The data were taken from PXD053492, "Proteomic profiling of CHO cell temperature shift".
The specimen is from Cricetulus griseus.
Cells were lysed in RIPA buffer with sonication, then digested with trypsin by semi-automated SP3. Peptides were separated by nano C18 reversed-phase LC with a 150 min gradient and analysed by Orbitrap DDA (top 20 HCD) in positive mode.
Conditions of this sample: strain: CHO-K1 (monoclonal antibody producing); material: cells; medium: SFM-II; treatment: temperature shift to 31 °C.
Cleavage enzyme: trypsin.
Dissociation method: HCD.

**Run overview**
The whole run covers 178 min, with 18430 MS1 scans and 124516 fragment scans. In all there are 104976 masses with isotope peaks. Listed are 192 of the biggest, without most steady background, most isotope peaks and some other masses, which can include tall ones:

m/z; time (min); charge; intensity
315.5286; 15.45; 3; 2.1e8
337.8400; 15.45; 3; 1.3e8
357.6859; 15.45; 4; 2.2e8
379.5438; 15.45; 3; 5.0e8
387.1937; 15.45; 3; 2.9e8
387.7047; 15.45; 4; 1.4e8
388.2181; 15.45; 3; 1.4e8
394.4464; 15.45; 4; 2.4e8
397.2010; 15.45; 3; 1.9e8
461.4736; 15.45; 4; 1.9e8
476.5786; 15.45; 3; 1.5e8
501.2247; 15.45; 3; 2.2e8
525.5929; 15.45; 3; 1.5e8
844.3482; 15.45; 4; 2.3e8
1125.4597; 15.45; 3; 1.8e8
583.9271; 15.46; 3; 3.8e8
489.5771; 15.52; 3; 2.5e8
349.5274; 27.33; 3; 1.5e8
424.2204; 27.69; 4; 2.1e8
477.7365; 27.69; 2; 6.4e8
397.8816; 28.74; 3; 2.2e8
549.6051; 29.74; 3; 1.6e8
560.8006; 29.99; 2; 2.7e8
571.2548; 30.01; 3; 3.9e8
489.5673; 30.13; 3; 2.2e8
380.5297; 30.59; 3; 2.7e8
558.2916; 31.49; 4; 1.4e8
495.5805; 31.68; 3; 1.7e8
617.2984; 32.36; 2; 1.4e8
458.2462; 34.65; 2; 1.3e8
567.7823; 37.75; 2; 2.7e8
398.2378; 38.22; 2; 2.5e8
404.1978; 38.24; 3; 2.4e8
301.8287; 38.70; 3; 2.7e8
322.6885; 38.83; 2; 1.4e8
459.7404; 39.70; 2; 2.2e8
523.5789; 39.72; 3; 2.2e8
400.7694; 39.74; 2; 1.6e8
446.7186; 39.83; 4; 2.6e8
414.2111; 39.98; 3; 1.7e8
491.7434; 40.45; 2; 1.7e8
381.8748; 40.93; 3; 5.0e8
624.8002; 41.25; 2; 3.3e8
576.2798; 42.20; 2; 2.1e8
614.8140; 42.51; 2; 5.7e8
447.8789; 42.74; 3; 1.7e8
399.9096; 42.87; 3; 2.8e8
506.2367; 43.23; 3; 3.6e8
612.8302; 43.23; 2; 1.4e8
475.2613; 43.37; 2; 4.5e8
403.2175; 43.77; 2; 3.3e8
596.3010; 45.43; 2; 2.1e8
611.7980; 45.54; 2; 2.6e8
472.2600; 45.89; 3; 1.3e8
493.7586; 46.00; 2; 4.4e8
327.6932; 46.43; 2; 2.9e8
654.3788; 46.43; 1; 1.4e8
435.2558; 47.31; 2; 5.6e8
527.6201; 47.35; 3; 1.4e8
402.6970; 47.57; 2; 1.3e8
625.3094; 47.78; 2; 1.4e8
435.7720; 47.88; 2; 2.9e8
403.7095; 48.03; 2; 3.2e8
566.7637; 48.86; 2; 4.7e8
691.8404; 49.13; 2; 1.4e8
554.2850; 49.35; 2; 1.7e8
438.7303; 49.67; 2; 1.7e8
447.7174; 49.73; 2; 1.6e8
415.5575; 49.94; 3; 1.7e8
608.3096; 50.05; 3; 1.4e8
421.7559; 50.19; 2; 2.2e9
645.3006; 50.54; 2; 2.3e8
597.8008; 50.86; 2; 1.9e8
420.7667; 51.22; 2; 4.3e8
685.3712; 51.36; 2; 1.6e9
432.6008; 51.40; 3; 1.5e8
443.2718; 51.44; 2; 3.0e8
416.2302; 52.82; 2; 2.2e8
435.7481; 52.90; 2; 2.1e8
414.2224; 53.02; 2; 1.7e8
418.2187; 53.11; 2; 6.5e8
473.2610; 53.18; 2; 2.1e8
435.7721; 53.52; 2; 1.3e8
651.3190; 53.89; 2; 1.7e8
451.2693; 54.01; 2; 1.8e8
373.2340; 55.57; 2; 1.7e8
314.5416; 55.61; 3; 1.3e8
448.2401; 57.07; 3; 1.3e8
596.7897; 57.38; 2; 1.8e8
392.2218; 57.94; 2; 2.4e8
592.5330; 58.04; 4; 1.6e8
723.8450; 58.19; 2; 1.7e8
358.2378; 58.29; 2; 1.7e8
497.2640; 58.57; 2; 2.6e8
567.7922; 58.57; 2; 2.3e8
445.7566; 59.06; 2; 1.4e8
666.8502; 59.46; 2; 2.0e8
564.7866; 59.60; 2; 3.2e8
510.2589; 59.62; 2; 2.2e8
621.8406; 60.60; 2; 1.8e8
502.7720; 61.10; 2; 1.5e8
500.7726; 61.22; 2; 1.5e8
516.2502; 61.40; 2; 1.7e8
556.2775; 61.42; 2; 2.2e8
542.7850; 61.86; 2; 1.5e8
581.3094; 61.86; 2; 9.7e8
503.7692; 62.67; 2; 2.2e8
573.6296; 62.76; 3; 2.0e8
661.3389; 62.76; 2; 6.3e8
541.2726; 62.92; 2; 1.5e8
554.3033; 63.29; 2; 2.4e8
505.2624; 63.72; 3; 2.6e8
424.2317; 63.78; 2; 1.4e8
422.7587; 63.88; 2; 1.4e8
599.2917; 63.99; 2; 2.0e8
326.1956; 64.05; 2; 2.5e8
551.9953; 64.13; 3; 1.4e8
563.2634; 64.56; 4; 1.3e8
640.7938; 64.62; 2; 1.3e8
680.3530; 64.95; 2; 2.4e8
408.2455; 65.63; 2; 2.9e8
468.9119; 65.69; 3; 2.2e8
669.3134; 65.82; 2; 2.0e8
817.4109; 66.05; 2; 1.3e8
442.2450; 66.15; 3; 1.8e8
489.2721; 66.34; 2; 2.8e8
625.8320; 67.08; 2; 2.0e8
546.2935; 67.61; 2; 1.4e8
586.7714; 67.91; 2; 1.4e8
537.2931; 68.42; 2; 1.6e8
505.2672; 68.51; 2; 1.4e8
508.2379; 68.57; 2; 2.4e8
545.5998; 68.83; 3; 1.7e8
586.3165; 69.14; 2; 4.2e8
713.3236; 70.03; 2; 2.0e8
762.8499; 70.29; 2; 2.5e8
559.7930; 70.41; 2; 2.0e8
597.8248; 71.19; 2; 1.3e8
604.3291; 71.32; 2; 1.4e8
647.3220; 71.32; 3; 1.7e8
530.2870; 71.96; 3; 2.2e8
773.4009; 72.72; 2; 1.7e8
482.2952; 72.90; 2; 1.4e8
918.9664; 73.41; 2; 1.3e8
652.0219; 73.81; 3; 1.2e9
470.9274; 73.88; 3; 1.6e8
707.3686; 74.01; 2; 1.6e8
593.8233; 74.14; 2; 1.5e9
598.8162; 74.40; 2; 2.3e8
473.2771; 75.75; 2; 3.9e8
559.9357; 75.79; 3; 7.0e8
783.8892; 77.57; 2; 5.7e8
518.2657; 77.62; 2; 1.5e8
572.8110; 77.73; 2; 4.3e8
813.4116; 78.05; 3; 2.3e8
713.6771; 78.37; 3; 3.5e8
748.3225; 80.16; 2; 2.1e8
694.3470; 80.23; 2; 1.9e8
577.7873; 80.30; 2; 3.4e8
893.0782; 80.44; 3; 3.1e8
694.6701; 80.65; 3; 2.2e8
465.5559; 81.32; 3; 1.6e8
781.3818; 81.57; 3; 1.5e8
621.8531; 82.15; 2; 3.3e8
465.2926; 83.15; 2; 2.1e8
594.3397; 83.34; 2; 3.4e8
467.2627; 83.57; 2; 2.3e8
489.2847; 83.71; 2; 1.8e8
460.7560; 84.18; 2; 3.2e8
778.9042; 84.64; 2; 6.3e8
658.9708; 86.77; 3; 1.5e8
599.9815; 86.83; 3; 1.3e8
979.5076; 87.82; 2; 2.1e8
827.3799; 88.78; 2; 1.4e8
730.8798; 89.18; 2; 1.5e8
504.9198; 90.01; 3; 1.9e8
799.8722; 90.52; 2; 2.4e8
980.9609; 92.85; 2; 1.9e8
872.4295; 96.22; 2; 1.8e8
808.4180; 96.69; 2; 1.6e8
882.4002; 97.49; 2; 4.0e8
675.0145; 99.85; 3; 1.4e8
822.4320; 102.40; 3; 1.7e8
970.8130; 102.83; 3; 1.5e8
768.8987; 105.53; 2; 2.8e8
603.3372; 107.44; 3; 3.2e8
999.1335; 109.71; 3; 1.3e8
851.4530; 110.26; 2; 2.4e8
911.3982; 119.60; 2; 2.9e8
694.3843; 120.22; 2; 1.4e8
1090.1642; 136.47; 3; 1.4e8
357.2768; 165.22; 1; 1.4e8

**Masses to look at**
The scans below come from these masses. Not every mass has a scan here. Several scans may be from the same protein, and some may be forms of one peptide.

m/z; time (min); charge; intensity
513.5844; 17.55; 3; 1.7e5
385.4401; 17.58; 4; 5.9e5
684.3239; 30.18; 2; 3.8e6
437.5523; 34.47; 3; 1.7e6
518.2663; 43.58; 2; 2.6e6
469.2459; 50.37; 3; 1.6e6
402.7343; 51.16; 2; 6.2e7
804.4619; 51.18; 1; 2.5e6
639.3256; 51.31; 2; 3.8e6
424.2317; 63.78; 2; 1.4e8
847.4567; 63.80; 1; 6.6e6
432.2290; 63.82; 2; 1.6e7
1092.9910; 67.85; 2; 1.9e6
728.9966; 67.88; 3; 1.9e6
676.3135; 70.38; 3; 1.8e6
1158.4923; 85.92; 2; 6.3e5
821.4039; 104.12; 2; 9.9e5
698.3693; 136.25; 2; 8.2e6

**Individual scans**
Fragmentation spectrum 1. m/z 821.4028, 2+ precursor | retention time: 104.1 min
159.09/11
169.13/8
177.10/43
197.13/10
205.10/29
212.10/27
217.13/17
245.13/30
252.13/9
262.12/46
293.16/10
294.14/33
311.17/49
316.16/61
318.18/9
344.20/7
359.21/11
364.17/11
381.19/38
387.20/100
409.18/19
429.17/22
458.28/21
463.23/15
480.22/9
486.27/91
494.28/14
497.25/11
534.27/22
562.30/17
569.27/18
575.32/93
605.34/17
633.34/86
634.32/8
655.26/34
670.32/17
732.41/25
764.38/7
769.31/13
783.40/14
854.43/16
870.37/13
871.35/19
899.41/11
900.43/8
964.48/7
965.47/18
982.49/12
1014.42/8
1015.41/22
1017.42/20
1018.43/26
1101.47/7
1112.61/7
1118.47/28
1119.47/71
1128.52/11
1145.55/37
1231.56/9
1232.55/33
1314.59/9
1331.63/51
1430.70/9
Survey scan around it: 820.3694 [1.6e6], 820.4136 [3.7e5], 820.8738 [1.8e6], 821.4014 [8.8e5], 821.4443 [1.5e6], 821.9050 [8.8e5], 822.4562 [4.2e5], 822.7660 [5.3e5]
Assignment: NPVWYQALTHGLNE
ID confidence: 99%
Protein: Importin-7 (Ipo7, G3I7Z8)
Fragment assignments: immonium W 159.09, b2 212.10, b3-H2O 293.16, b3-NH3 294.14, b3 311.17, b4-NH3 480.22, b4 497.25, y5 569.27, b11++ 634.32, y6 670.32, y13++ 764.38, y7 783.40, y8 854.43, y9-H2O 964.48, y9-NH3 965.47, y9 982.49, y10-NH3 1128.52, y10 1145.55, y11-NH3 1314.59, y11 1331.63, y12 1430.70

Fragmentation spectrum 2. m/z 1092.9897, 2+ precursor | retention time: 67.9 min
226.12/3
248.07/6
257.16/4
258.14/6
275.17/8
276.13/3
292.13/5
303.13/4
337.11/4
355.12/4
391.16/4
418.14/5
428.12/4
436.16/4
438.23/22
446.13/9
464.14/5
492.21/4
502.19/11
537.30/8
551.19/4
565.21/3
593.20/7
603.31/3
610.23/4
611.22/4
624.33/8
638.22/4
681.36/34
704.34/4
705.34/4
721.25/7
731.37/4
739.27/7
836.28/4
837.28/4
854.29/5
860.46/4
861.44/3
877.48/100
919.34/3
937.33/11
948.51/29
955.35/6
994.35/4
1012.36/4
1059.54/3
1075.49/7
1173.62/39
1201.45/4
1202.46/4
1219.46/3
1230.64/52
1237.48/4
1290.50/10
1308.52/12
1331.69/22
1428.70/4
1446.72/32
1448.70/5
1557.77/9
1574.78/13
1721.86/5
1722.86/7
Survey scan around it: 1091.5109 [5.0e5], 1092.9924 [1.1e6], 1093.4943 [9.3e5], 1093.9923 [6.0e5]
Assignment: ESSC[+57.0215]FQDTGPQAPVGSVYQK
ID confidence: 99%
Protein: Drebrin-like protein (Dbnl, G3HM98)
Fragment assignments: PQ internal 226.12, SC[+57.0215] internal 248.07, y2-H2O 257.16, y2-NH3 258.14, y2 275.17, FQ internal 276.13, YQ internal 292.13, FQD internal 391.16, C[+57.0215]FQ internal 436.16, y3 438.23, b4-H2O 446.13, b4 464.14, FQDT internal 492.21, y4 537.30, C[+57.0215]FQD internal 551.19, b5-H2O 593.20, PVGSVY internal 603.31, b5 611.22, y5 624.33, y6 681.36, b6-H2O 721.25, b6 739.27, b7-H2O 836.28, b7-NH3 837.28, b7 854.29, y8-NH3 860.46, y16++ 861.44, y8 877.48, b8-H2O 937.33, y9 948.51, b8 955.35, b9-H2O 994.35, b9 1012.36, y10-NH3 1059.54, y11 1173.62, b11-H2O 1219.46, y12 1230.64, b11 1237.48, b12-H2O 1290.50, b12 1308.52, y13 1331.69, y14-H2O 1428.70, y14 1446.72, y15-NH3 1557.77, y15 1574.78, y16 1721.86, y16 iso1 1722.86

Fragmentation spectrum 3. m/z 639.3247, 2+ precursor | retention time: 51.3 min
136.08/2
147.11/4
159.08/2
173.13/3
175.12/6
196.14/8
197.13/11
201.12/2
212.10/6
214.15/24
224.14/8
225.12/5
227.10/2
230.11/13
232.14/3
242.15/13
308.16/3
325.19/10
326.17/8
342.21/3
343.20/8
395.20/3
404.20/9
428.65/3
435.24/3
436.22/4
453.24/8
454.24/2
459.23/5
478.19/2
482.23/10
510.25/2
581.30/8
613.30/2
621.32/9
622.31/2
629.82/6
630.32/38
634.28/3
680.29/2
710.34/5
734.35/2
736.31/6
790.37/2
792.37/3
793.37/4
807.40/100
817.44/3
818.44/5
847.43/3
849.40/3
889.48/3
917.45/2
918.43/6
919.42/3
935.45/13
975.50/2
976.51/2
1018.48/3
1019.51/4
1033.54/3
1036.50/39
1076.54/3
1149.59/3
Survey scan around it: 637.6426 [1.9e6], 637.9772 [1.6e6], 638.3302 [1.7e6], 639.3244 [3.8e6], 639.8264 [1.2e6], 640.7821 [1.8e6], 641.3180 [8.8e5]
Assignment: QLTQPEVSYGR
ID confidence: 99%
Protein: Drebrin-like protein (Dbnl, G3HM98)
Fragment assignments: immonium Y 136.08, y1 175.12, TQ-H2O internal 212.10, a2 214.15, b2-H2O 224.14, b2-NH3 225.12, PE internal 227.10, TQ internal 230.11, y2 232.14, b2 242.15, b3-H2O 325.19, b3-NH3 326.17, b3 343.20, y3 395.20, y7++ 404.20, b4-H2O 453.24, y8-H2O++ 459.23, y4 482.23, y5 581.30, p-H2O++ 630.32, y6 710.34, y7-NH3 790.37, y7 807.40, y8-H2O 917.45, y8-NH3 918.43, y8 935.45, y9-H2O 1018.48, y9 1036.50, y10 1149.59

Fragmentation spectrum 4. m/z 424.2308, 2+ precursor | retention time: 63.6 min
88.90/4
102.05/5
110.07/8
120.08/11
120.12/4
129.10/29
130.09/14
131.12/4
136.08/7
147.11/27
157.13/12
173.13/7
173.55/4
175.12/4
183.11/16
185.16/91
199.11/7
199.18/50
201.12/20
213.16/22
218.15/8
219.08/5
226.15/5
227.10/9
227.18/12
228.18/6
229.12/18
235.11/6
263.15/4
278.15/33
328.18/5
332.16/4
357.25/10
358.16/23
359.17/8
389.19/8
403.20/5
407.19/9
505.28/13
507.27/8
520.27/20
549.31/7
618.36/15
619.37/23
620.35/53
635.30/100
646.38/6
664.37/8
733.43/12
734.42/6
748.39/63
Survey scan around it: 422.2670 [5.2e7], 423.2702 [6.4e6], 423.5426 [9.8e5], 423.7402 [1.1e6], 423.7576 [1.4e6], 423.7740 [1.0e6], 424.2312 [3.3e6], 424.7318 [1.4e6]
Assignment: VLDLEMK
ID confidence: 99%
Protein: Annexin (Anxa1, G3I5L3)
Fragment assignments: immonium E 102.05, y1-H2O 129.10, y1-NH3 130.09, y1 147.11, a2 185.16, LD-CO internal 201.12, b2 213.16, LD internal 229.12, y2 278.15, b3 328.18, DLE internal 358.16, y3-H2O 389.19, y3 407.19, y4 520.27, y5 635.30, y6 748.39

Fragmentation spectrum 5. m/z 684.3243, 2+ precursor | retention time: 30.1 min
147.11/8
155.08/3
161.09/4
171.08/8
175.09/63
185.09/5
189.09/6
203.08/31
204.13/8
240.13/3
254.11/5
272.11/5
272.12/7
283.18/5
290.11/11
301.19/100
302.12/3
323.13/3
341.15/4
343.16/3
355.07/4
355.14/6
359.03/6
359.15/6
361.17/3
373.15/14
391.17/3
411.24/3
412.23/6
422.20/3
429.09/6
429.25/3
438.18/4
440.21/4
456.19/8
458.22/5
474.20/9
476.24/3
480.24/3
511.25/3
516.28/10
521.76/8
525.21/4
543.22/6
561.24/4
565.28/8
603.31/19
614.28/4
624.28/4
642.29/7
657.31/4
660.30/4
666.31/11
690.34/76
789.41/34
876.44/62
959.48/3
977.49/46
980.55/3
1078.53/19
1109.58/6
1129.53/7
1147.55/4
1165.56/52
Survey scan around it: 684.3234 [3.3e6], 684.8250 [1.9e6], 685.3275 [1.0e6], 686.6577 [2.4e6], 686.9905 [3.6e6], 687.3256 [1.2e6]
Assignment: AMSTTSVSSSQPGK
ID confidence: 99%
Protein: Drebrin-like protein (Dbnl, G3HM98)
Fragment assignments: y1 147.11, PG internal 155.08, ST-CO internal 161.09, ST-H2O internal 171.08, a2 175.09, ST internal 189.09, b2 203.08, y2 204.13, y3-H2O 283.18, b3 290.11, y3 301.19, SVSS internal 361.17, b4-H2O 373.15, b4 391.17, y4-H2O 411.24, y4 429.25, b5-H2O 474.20, y10-H2O++ 480.24, y5 516.28, b6-H2O 561.24, y6 603.31, b7-H2O 660.30, y7 690.34, y8 789.41, y9 876.44, y10-H2O 959.48, y10 977.49, y11 1078.53, y12-H2O 1147.55, y12 1165.56

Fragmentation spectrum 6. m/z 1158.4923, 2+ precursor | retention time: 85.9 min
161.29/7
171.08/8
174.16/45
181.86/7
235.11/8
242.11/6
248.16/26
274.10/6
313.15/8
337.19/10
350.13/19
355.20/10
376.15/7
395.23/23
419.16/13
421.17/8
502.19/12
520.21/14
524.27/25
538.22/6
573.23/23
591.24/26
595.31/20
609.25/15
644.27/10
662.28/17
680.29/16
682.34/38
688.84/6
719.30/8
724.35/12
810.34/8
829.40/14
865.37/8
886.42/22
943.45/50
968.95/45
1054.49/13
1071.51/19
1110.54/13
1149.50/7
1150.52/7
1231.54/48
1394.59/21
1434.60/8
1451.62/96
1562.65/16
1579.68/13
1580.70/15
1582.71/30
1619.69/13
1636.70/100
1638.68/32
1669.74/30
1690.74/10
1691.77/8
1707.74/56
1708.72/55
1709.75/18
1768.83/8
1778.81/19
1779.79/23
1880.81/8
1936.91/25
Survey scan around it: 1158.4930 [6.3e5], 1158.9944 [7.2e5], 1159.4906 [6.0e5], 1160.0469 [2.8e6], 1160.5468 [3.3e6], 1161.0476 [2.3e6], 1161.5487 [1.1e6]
Assignment: SDFSTAAGQGYC[+57.0215]QGGFSAEFTK
ID confidence: 99%
Protein: Integrin alpha-5 (Itga5, A0A061IJ01)
Fragment assignments: FS internal 235.11, y2 248.16, b3 350.13, y3 395.23, b4-H2O 419.16, b5-H2O 520.21, y4 524.27, b5 538.22, b6-H2O 591.24, y5 595.31, b6 609.25, b7-H2O 662.28, b7 680.29, y6 682.34, b8-H2O 719.30, y15-NH3++ 810.34, y7 829.40, b9 865.37, y9 943.45, y10-NH3 1054.49, y10 1071.51, p-H2O++ 1149.50, y11 1231.54, y12 1394.59, y13-NH3 1434.60, y13 1451.62, y14-NH3 1562.65, y14 1579.68, y15-NH3 1619.69, y15 1636.70, y16 1707.74

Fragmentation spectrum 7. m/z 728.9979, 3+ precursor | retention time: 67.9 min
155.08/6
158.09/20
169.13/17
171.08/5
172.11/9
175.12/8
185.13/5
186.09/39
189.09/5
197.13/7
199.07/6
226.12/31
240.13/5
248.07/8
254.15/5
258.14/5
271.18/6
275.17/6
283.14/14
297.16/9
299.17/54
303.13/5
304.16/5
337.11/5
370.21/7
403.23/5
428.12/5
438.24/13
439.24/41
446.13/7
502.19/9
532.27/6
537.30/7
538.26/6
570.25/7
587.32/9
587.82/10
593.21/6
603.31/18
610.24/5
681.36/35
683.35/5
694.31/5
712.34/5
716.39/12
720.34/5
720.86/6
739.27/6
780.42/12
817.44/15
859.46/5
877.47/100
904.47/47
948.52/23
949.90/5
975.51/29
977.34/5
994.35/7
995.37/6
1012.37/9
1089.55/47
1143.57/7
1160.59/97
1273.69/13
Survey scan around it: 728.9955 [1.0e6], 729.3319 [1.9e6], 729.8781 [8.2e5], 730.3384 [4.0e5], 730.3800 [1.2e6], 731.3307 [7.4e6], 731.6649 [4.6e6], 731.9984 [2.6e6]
The same neutral mass as scan 2, in a different charge state and at about the same time. Recurring here: scan 2's b6, b9, y2, y3, y4, y6, y8 and y9.
Assignment: ESSC[+57.0215]FQDTGPQAPVGSVYQK
ID confidence: 90%
Protein: Drebrin-like protein (Dbnl, G3HM98)
Fragment assignments: a2 189.09, b2-H2O 199.07, PVG internal 254.15, y2-NH3 258.14, y2 275.17, GPQ internal 283.14, PQA internal 297.16, y3 438.24, y8++ 439.24, b4-H2O 446.13, y4 537.30, y11++ 587.32, y11++ iso1 587.82, b5-H2O 593.21, y6 681.36, b6 739.27, y7 780.42, y8-H2O 859.46, y8 877.47, y9 948.52, b9-H2O 994.35, b9 1012.37
Likely co-fragmented peptide: NAIANASTLAEVER (2+, m/z 729.88): y1 175.12, b2 186.09, b3 299.17, b4 370.21, y3 403.23, y4 532.27, y5 603.31, y7 817.44, y8 904.47, y9 975.51, y10 1089.55, y11 1160.59

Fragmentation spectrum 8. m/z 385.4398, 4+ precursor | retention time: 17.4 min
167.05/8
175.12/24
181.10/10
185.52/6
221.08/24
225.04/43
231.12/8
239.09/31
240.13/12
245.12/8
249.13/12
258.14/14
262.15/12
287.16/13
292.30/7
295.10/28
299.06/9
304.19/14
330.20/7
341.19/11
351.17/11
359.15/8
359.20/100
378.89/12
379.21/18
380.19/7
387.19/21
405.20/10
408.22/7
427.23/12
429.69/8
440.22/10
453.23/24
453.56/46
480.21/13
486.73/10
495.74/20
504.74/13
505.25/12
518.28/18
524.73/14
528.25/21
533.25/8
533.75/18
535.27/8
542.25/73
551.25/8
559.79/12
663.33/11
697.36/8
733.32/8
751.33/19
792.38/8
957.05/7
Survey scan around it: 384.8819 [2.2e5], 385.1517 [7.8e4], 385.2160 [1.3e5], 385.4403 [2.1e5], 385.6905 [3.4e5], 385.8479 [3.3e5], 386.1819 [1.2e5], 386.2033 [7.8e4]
Assignment: YQEQHRPSGPPSR
ID confidence: 99%
Protein: Drebrin-like protein (Dbnl, G3HM98)
Fragment assignments: y1 175.12, y2-NH3 245.12, y2 262.15, y3-H2O 341.19, y3 359.20, y8++ 427.23, b8-H2O++ 504.74, b9-H2O++ 533.25, b9-NH3++ 533.75, b9++ 542.25, y10++ 559.79, y7 697.36

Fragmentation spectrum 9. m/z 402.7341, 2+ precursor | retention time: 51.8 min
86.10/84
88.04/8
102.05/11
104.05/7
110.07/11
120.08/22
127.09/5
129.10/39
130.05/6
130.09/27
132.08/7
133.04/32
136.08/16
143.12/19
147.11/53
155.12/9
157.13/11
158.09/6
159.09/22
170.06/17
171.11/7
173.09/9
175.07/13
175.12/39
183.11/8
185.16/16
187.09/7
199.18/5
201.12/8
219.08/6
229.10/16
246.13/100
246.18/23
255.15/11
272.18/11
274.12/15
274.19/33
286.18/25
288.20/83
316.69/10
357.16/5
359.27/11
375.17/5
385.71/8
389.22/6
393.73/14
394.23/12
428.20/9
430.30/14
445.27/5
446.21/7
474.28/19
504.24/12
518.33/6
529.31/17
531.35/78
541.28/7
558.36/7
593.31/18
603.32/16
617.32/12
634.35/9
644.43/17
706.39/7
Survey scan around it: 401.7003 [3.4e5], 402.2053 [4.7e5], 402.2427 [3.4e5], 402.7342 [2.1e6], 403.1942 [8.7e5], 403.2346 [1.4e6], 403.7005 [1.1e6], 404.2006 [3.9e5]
Assignment: C[+57.0215]LTALVK
ID confidence: 99%
Protein: Annexin (Anxa1, G3I5L3)
Fragment assignments: immonium L/I 86.10, y1-H2O 129.10, y1-NH3 130.09, a1 133.04, y1 147.11, TA internal 173.09, a2 246.13, y2 246.18, b2 274.12, LTA internal 286.18, b3-H2O 357.16, y3 359.27, b3 375.17, p-H2O++ 393.73, p-NH3++ 394.23, b4-H2O 428.20, y4 430.30, b4 446.21, y5 531.35, b5-H2O 541.28, y6 644.43

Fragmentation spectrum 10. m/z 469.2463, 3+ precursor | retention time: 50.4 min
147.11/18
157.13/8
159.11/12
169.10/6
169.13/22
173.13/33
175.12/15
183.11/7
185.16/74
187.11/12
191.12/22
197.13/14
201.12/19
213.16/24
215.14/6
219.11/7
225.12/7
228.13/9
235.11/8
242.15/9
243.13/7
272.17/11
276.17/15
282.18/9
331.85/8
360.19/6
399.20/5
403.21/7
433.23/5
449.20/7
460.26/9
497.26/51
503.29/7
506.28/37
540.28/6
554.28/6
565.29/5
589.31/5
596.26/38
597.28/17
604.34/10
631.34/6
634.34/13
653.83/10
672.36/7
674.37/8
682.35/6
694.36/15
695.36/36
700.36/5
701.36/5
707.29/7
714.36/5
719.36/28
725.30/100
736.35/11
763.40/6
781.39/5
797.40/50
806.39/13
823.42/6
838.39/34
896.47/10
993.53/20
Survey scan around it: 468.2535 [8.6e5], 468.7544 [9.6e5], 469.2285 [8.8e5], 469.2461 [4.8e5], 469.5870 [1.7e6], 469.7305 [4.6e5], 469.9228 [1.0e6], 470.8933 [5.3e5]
Assignment: VLDLEM[+15.9949]KGDIEK
ID confidence: 85%
Alternative assignments: none of these [15%]
Protein: Annexin (Anxa1, G3I5L3)
Fragment assignments: y1 147.11, a2 185.16, b2 213.16, y10-CH4SO++ 565.29, y10++ 597.28, y11++ 653.83, y6-NH3 672.36
Likely co-fragmented peptide: VSLNPVYQPHPR (3+, m/z 469.59): y1 175.12, b2 187.11, y2 272.17, y4 506.28, y5 634.34, y6 797.40, y7 896.47, y8 993.53

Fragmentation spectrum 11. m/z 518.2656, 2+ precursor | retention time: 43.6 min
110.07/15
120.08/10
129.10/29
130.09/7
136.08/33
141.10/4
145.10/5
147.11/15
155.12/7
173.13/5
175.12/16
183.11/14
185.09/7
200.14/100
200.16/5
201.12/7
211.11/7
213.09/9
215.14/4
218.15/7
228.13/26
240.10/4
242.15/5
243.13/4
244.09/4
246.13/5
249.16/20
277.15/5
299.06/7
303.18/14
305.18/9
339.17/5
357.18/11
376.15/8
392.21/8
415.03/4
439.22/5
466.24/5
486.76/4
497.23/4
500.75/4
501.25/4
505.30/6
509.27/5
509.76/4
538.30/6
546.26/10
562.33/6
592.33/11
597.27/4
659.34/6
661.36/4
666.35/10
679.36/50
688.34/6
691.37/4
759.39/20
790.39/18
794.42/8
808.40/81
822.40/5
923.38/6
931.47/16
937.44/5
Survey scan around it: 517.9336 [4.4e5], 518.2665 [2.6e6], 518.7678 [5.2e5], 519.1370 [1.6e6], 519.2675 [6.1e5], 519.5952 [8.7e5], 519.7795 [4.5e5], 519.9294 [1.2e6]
Assignment: NLESSLSSAK
ID confidence: 99%
Protein: a variant or close relative of Integrin alpha-5 (Itga5, A0A061IJ01)
Fragment assignments: y1-H2O 129.10, y1-NH3 130.09, y1 147.11, a2 200.14, y2-NH3 201.12, b2-NH3 211.11, LE-CO internal 215.14, y2 218.15, b2 228.13, LE internal 243.13, y3 305.18, b3-H2O 339.17, b3 357.18, y4 392.21, y5 505.30, p-NH3++ 509.76, y6 592.33, y7-H2O 661.36, y7 679.36, y8-H2O 790.39, y8 808.40
Likely co-fragmented peptide: AGIQQVYTR (2+, m/z 518.28): y1 175.12, b3 242.15, y4 538.30, y5 666.35, y6 794.42

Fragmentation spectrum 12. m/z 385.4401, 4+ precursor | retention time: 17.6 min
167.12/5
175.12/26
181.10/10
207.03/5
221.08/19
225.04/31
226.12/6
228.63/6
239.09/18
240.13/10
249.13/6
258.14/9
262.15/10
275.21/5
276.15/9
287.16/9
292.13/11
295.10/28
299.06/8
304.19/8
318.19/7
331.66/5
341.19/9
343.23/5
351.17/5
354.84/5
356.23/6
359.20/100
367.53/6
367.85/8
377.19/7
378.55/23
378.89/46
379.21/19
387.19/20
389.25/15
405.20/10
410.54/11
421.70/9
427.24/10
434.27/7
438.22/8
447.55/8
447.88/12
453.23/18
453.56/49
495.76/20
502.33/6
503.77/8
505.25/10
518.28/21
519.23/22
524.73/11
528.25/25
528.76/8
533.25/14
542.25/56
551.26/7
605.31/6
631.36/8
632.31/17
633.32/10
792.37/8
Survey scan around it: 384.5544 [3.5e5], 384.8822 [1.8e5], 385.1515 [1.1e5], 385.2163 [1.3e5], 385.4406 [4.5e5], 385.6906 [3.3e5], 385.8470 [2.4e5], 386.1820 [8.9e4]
Same precursor as scan 8 and at about the same time. The peaks in common include that scan's b9++, y1, y2, y3 and y8++.
Assignment: YQEQHRPSGPPSR
ID confidence: 99%
Protein: Drebrin-like protein (Dbnl, G3HM98)
Fragment assignments: y1 175.12, y4++ 228.63, y2 262.15, b2 292.13, y3-H2O 341.19, y3 359.20, b6++ 421.70, y8++ 427.24, b9-H2O++ 533.25, b9++ 542.25

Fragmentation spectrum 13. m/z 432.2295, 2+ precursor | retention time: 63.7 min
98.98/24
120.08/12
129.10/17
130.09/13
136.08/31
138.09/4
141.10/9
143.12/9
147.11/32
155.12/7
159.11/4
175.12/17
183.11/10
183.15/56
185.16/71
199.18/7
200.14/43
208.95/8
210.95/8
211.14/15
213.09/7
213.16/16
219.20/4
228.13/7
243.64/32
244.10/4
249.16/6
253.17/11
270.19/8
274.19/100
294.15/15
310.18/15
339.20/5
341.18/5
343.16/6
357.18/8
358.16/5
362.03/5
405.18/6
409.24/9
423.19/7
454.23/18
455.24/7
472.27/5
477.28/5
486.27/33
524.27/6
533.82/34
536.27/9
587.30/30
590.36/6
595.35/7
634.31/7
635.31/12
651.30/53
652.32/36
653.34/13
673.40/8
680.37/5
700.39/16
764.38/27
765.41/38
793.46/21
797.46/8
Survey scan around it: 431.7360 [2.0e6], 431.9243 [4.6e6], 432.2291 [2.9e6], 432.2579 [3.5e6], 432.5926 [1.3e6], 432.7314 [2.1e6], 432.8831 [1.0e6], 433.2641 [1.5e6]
Compared with scan 4, this peptide measures about 16.00 Da heavier. Shared peaks include scan 4's b2 and y1. Moved by the same mass: scan 4's y2 to 294.15, y3 to 423.19, y4 to 536.27, y5 to 651.30, y6 to 764.38.
Assignment: VLDLEM[+15.9949]K
ID confidence: 99%
Protein: Annexin (Anxa1, G3I5L3)
Fragment assignments: y1-H2O 129.10, y1-NH3 130.09, y1 147.11, a2 185.16, b2 213.16, y2 294.15, b3-H2O 310.18, DLE internal 358.16, y3-H2O 405.18, y3 423.19, y4 536.27, y5-CH4SO 587.30, y5 651.30, y6-CH4SO 700.39, y6 764.38

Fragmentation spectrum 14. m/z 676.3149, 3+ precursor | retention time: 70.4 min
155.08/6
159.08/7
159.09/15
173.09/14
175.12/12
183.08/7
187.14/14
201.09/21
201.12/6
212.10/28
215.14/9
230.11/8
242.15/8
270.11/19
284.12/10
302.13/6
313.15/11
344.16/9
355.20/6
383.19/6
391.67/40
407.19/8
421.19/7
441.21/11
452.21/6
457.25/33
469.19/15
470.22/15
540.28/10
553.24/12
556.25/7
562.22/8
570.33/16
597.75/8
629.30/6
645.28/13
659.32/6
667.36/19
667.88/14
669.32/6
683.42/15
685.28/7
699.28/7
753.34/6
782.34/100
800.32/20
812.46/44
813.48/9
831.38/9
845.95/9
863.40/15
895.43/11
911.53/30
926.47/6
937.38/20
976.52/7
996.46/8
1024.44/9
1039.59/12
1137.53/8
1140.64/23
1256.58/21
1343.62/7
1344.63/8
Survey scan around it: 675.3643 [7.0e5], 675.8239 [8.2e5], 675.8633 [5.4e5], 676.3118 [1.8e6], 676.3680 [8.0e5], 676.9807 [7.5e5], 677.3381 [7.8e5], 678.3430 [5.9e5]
Assignment: EATPGDISPYTIPEEDRH
ID confidence: 99%
Protein: Importin-7 (Ipo7, G3I7Z8)
Fragment assignments: a2 173.09, b2-H2O 183.08, b2 201.09, PGD internal 270.11, b3-H2O 284.12, b3 302.13, PGDI internal 383.19, y6++ 391.67, PGDIS internal 470.22, y4 556.25, y5 685.28, b8-H2O 753.34, y6 782.34, y15++ 863.40, y7 895.43, y8 996.46, y10 1256.58, y11 1343.62, y11 iso1 1344.63

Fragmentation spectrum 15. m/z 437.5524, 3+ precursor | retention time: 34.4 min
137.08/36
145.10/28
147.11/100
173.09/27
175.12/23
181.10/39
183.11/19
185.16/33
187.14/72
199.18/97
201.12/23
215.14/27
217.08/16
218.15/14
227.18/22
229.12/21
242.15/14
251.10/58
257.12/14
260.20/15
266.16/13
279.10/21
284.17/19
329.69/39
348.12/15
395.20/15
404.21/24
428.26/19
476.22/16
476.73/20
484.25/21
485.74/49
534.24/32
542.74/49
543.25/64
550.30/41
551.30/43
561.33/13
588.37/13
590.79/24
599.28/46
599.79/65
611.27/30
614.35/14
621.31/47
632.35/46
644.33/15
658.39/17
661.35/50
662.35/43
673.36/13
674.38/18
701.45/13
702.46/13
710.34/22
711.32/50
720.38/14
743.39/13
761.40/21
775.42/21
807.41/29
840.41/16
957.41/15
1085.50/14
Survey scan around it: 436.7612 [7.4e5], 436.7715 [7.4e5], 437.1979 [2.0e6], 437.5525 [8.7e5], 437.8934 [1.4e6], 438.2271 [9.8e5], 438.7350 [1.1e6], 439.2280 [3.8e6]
Assignment: ILDETKGDYEK
ID confidence: 98%
Protein: Annexin (Anxa1, G3I5L3)
Fragment assignments: y1 147.11, a2 199.18, b2 227.18, y8-H2O++ 476.22, y9++ 542.74, y9++ iso1 543.25, y10++ 599.28, y5 611.27, y7 840.41

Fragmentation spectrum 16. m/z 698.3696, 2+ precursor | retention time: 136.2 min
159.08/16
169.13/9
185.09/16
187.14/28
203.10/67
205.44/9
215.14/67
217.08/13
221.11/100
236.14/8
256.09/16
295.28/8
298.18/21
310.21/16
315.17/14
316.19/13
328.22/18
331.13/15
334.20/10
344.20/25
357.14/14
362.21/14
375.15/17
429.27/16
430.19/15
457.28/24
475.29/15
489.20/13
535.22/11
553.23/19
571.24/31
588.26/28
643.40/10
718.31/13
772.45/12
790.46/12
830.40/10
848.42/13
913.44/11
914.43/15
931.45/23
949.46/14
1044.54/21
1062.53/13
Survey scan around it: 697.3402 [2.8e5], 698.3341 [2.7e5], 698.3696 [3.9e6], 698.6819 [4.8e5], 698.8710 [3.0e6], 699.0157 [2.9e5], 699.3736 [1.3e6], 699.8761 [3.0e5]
Assignment: GTDTNVFITILTT
ID confidence: 99%
Protein: Annexin (Anxa1, G3I5L3)
Fragment assignments: b2 159.08, IT-CO internal 187.14, y2-H2O 203.10, IT internal 215.14, TD internal 217.08, y2 221.11, b3-H2O 256.09, ITI-H2O internal 310.21, TNV internal 315.17, y3-H2O 316.19, ITI internal 328.22, DTN internal 331.13, y3 334.20, FIT-H2O internal 344.20, b4-H2O 357.14, FIT internal 362.21, b4 375.15, y4-H2O 429.27, DTNV internal 430.19, FITI internal 475.29, b5 489.20, b6-NH3 571.24, b6 588.26, y6-H2O 643.40, b7-NH3 718.31, y7-H2O 790.46, b8-H2O 830.40, b8 848.42, b9-H2O 931.45, b9 949.46, b10-H2O 1044.54, b10 1062.53

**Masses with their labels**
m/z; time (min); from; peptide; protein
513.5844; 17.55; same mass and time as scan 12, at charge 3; YQEQHRPSGPPSR; Dbnl
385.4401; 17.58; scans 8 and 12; YQEQHRPSGPPSR; Dbnl
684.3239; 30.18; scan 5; AMSTTSVSSSQPGK; Dbnl
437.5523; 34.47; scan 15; ILDETKGDYEK; Anxa1
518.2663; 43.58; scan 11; NLESSLSSAK; a variant or close relative of Itga5
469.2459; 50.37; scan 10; VLDLEM[+15.9949]KGDIEK; Anxa1
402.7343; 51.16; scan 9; C[+57.0215]LTALVK; Anxa1
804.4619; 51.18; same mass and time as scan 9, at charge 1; C[+57.0215]LTALVK; Anxa1
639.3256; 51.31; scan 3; QLTQPEVSYGR; Dbnl
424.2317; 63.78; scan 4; VLDLEMK; Anxa1
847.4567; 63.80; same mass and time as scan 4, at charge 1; VLDLEMK; Anxa1
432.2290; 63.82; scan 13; VLDLEM[+15.9949]K; Anxa1
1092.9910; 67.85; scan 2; ESSC[+57.0215]FQDTGPQAPVGSVYQK; Dbnl
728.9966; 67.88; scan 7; ESSC[+57.0215]FQDTGPQAPVGSVYQK; Dbnl
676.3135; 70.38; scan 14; EATPGDISPYTIPEEDRH; Ipo7
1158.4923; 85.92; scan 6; SDFSTAAGQGYC[+57.0215]QGGFSAEFTK; Itga5
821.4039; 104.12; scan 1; NPVWYQALTHGLNE; Ipo7
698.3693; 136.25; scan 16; GTDTNVFITILTT; Anxa1

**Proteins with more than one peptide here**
- Scans 1 and 14: 2 peptides of Importin-7 (Ipo7, G3I7Z8). These scans cover residues 72-89 and 973-986 of its 1038 residues.
- Scans 2, 3, 5, 7, 8 and 12: 4 peptides of Drebrin-like protein (Dbnl, G3HM98). These scans cover residues 145-164, 224-236, 272-285 and 294-304 of its 433 residues.
- Scans 4, 9, 10, 13, 15 and 16: 5 peptides of Annexin (Anxa1, G3I5L3). These scans cover residues 215-227, 251-269 and 327-337 of its 346 residues.
- Scans 6 and 11: 2 peptides of Integrin alpha-5 (Itga5, A0A061IJ01) or of its close relatives.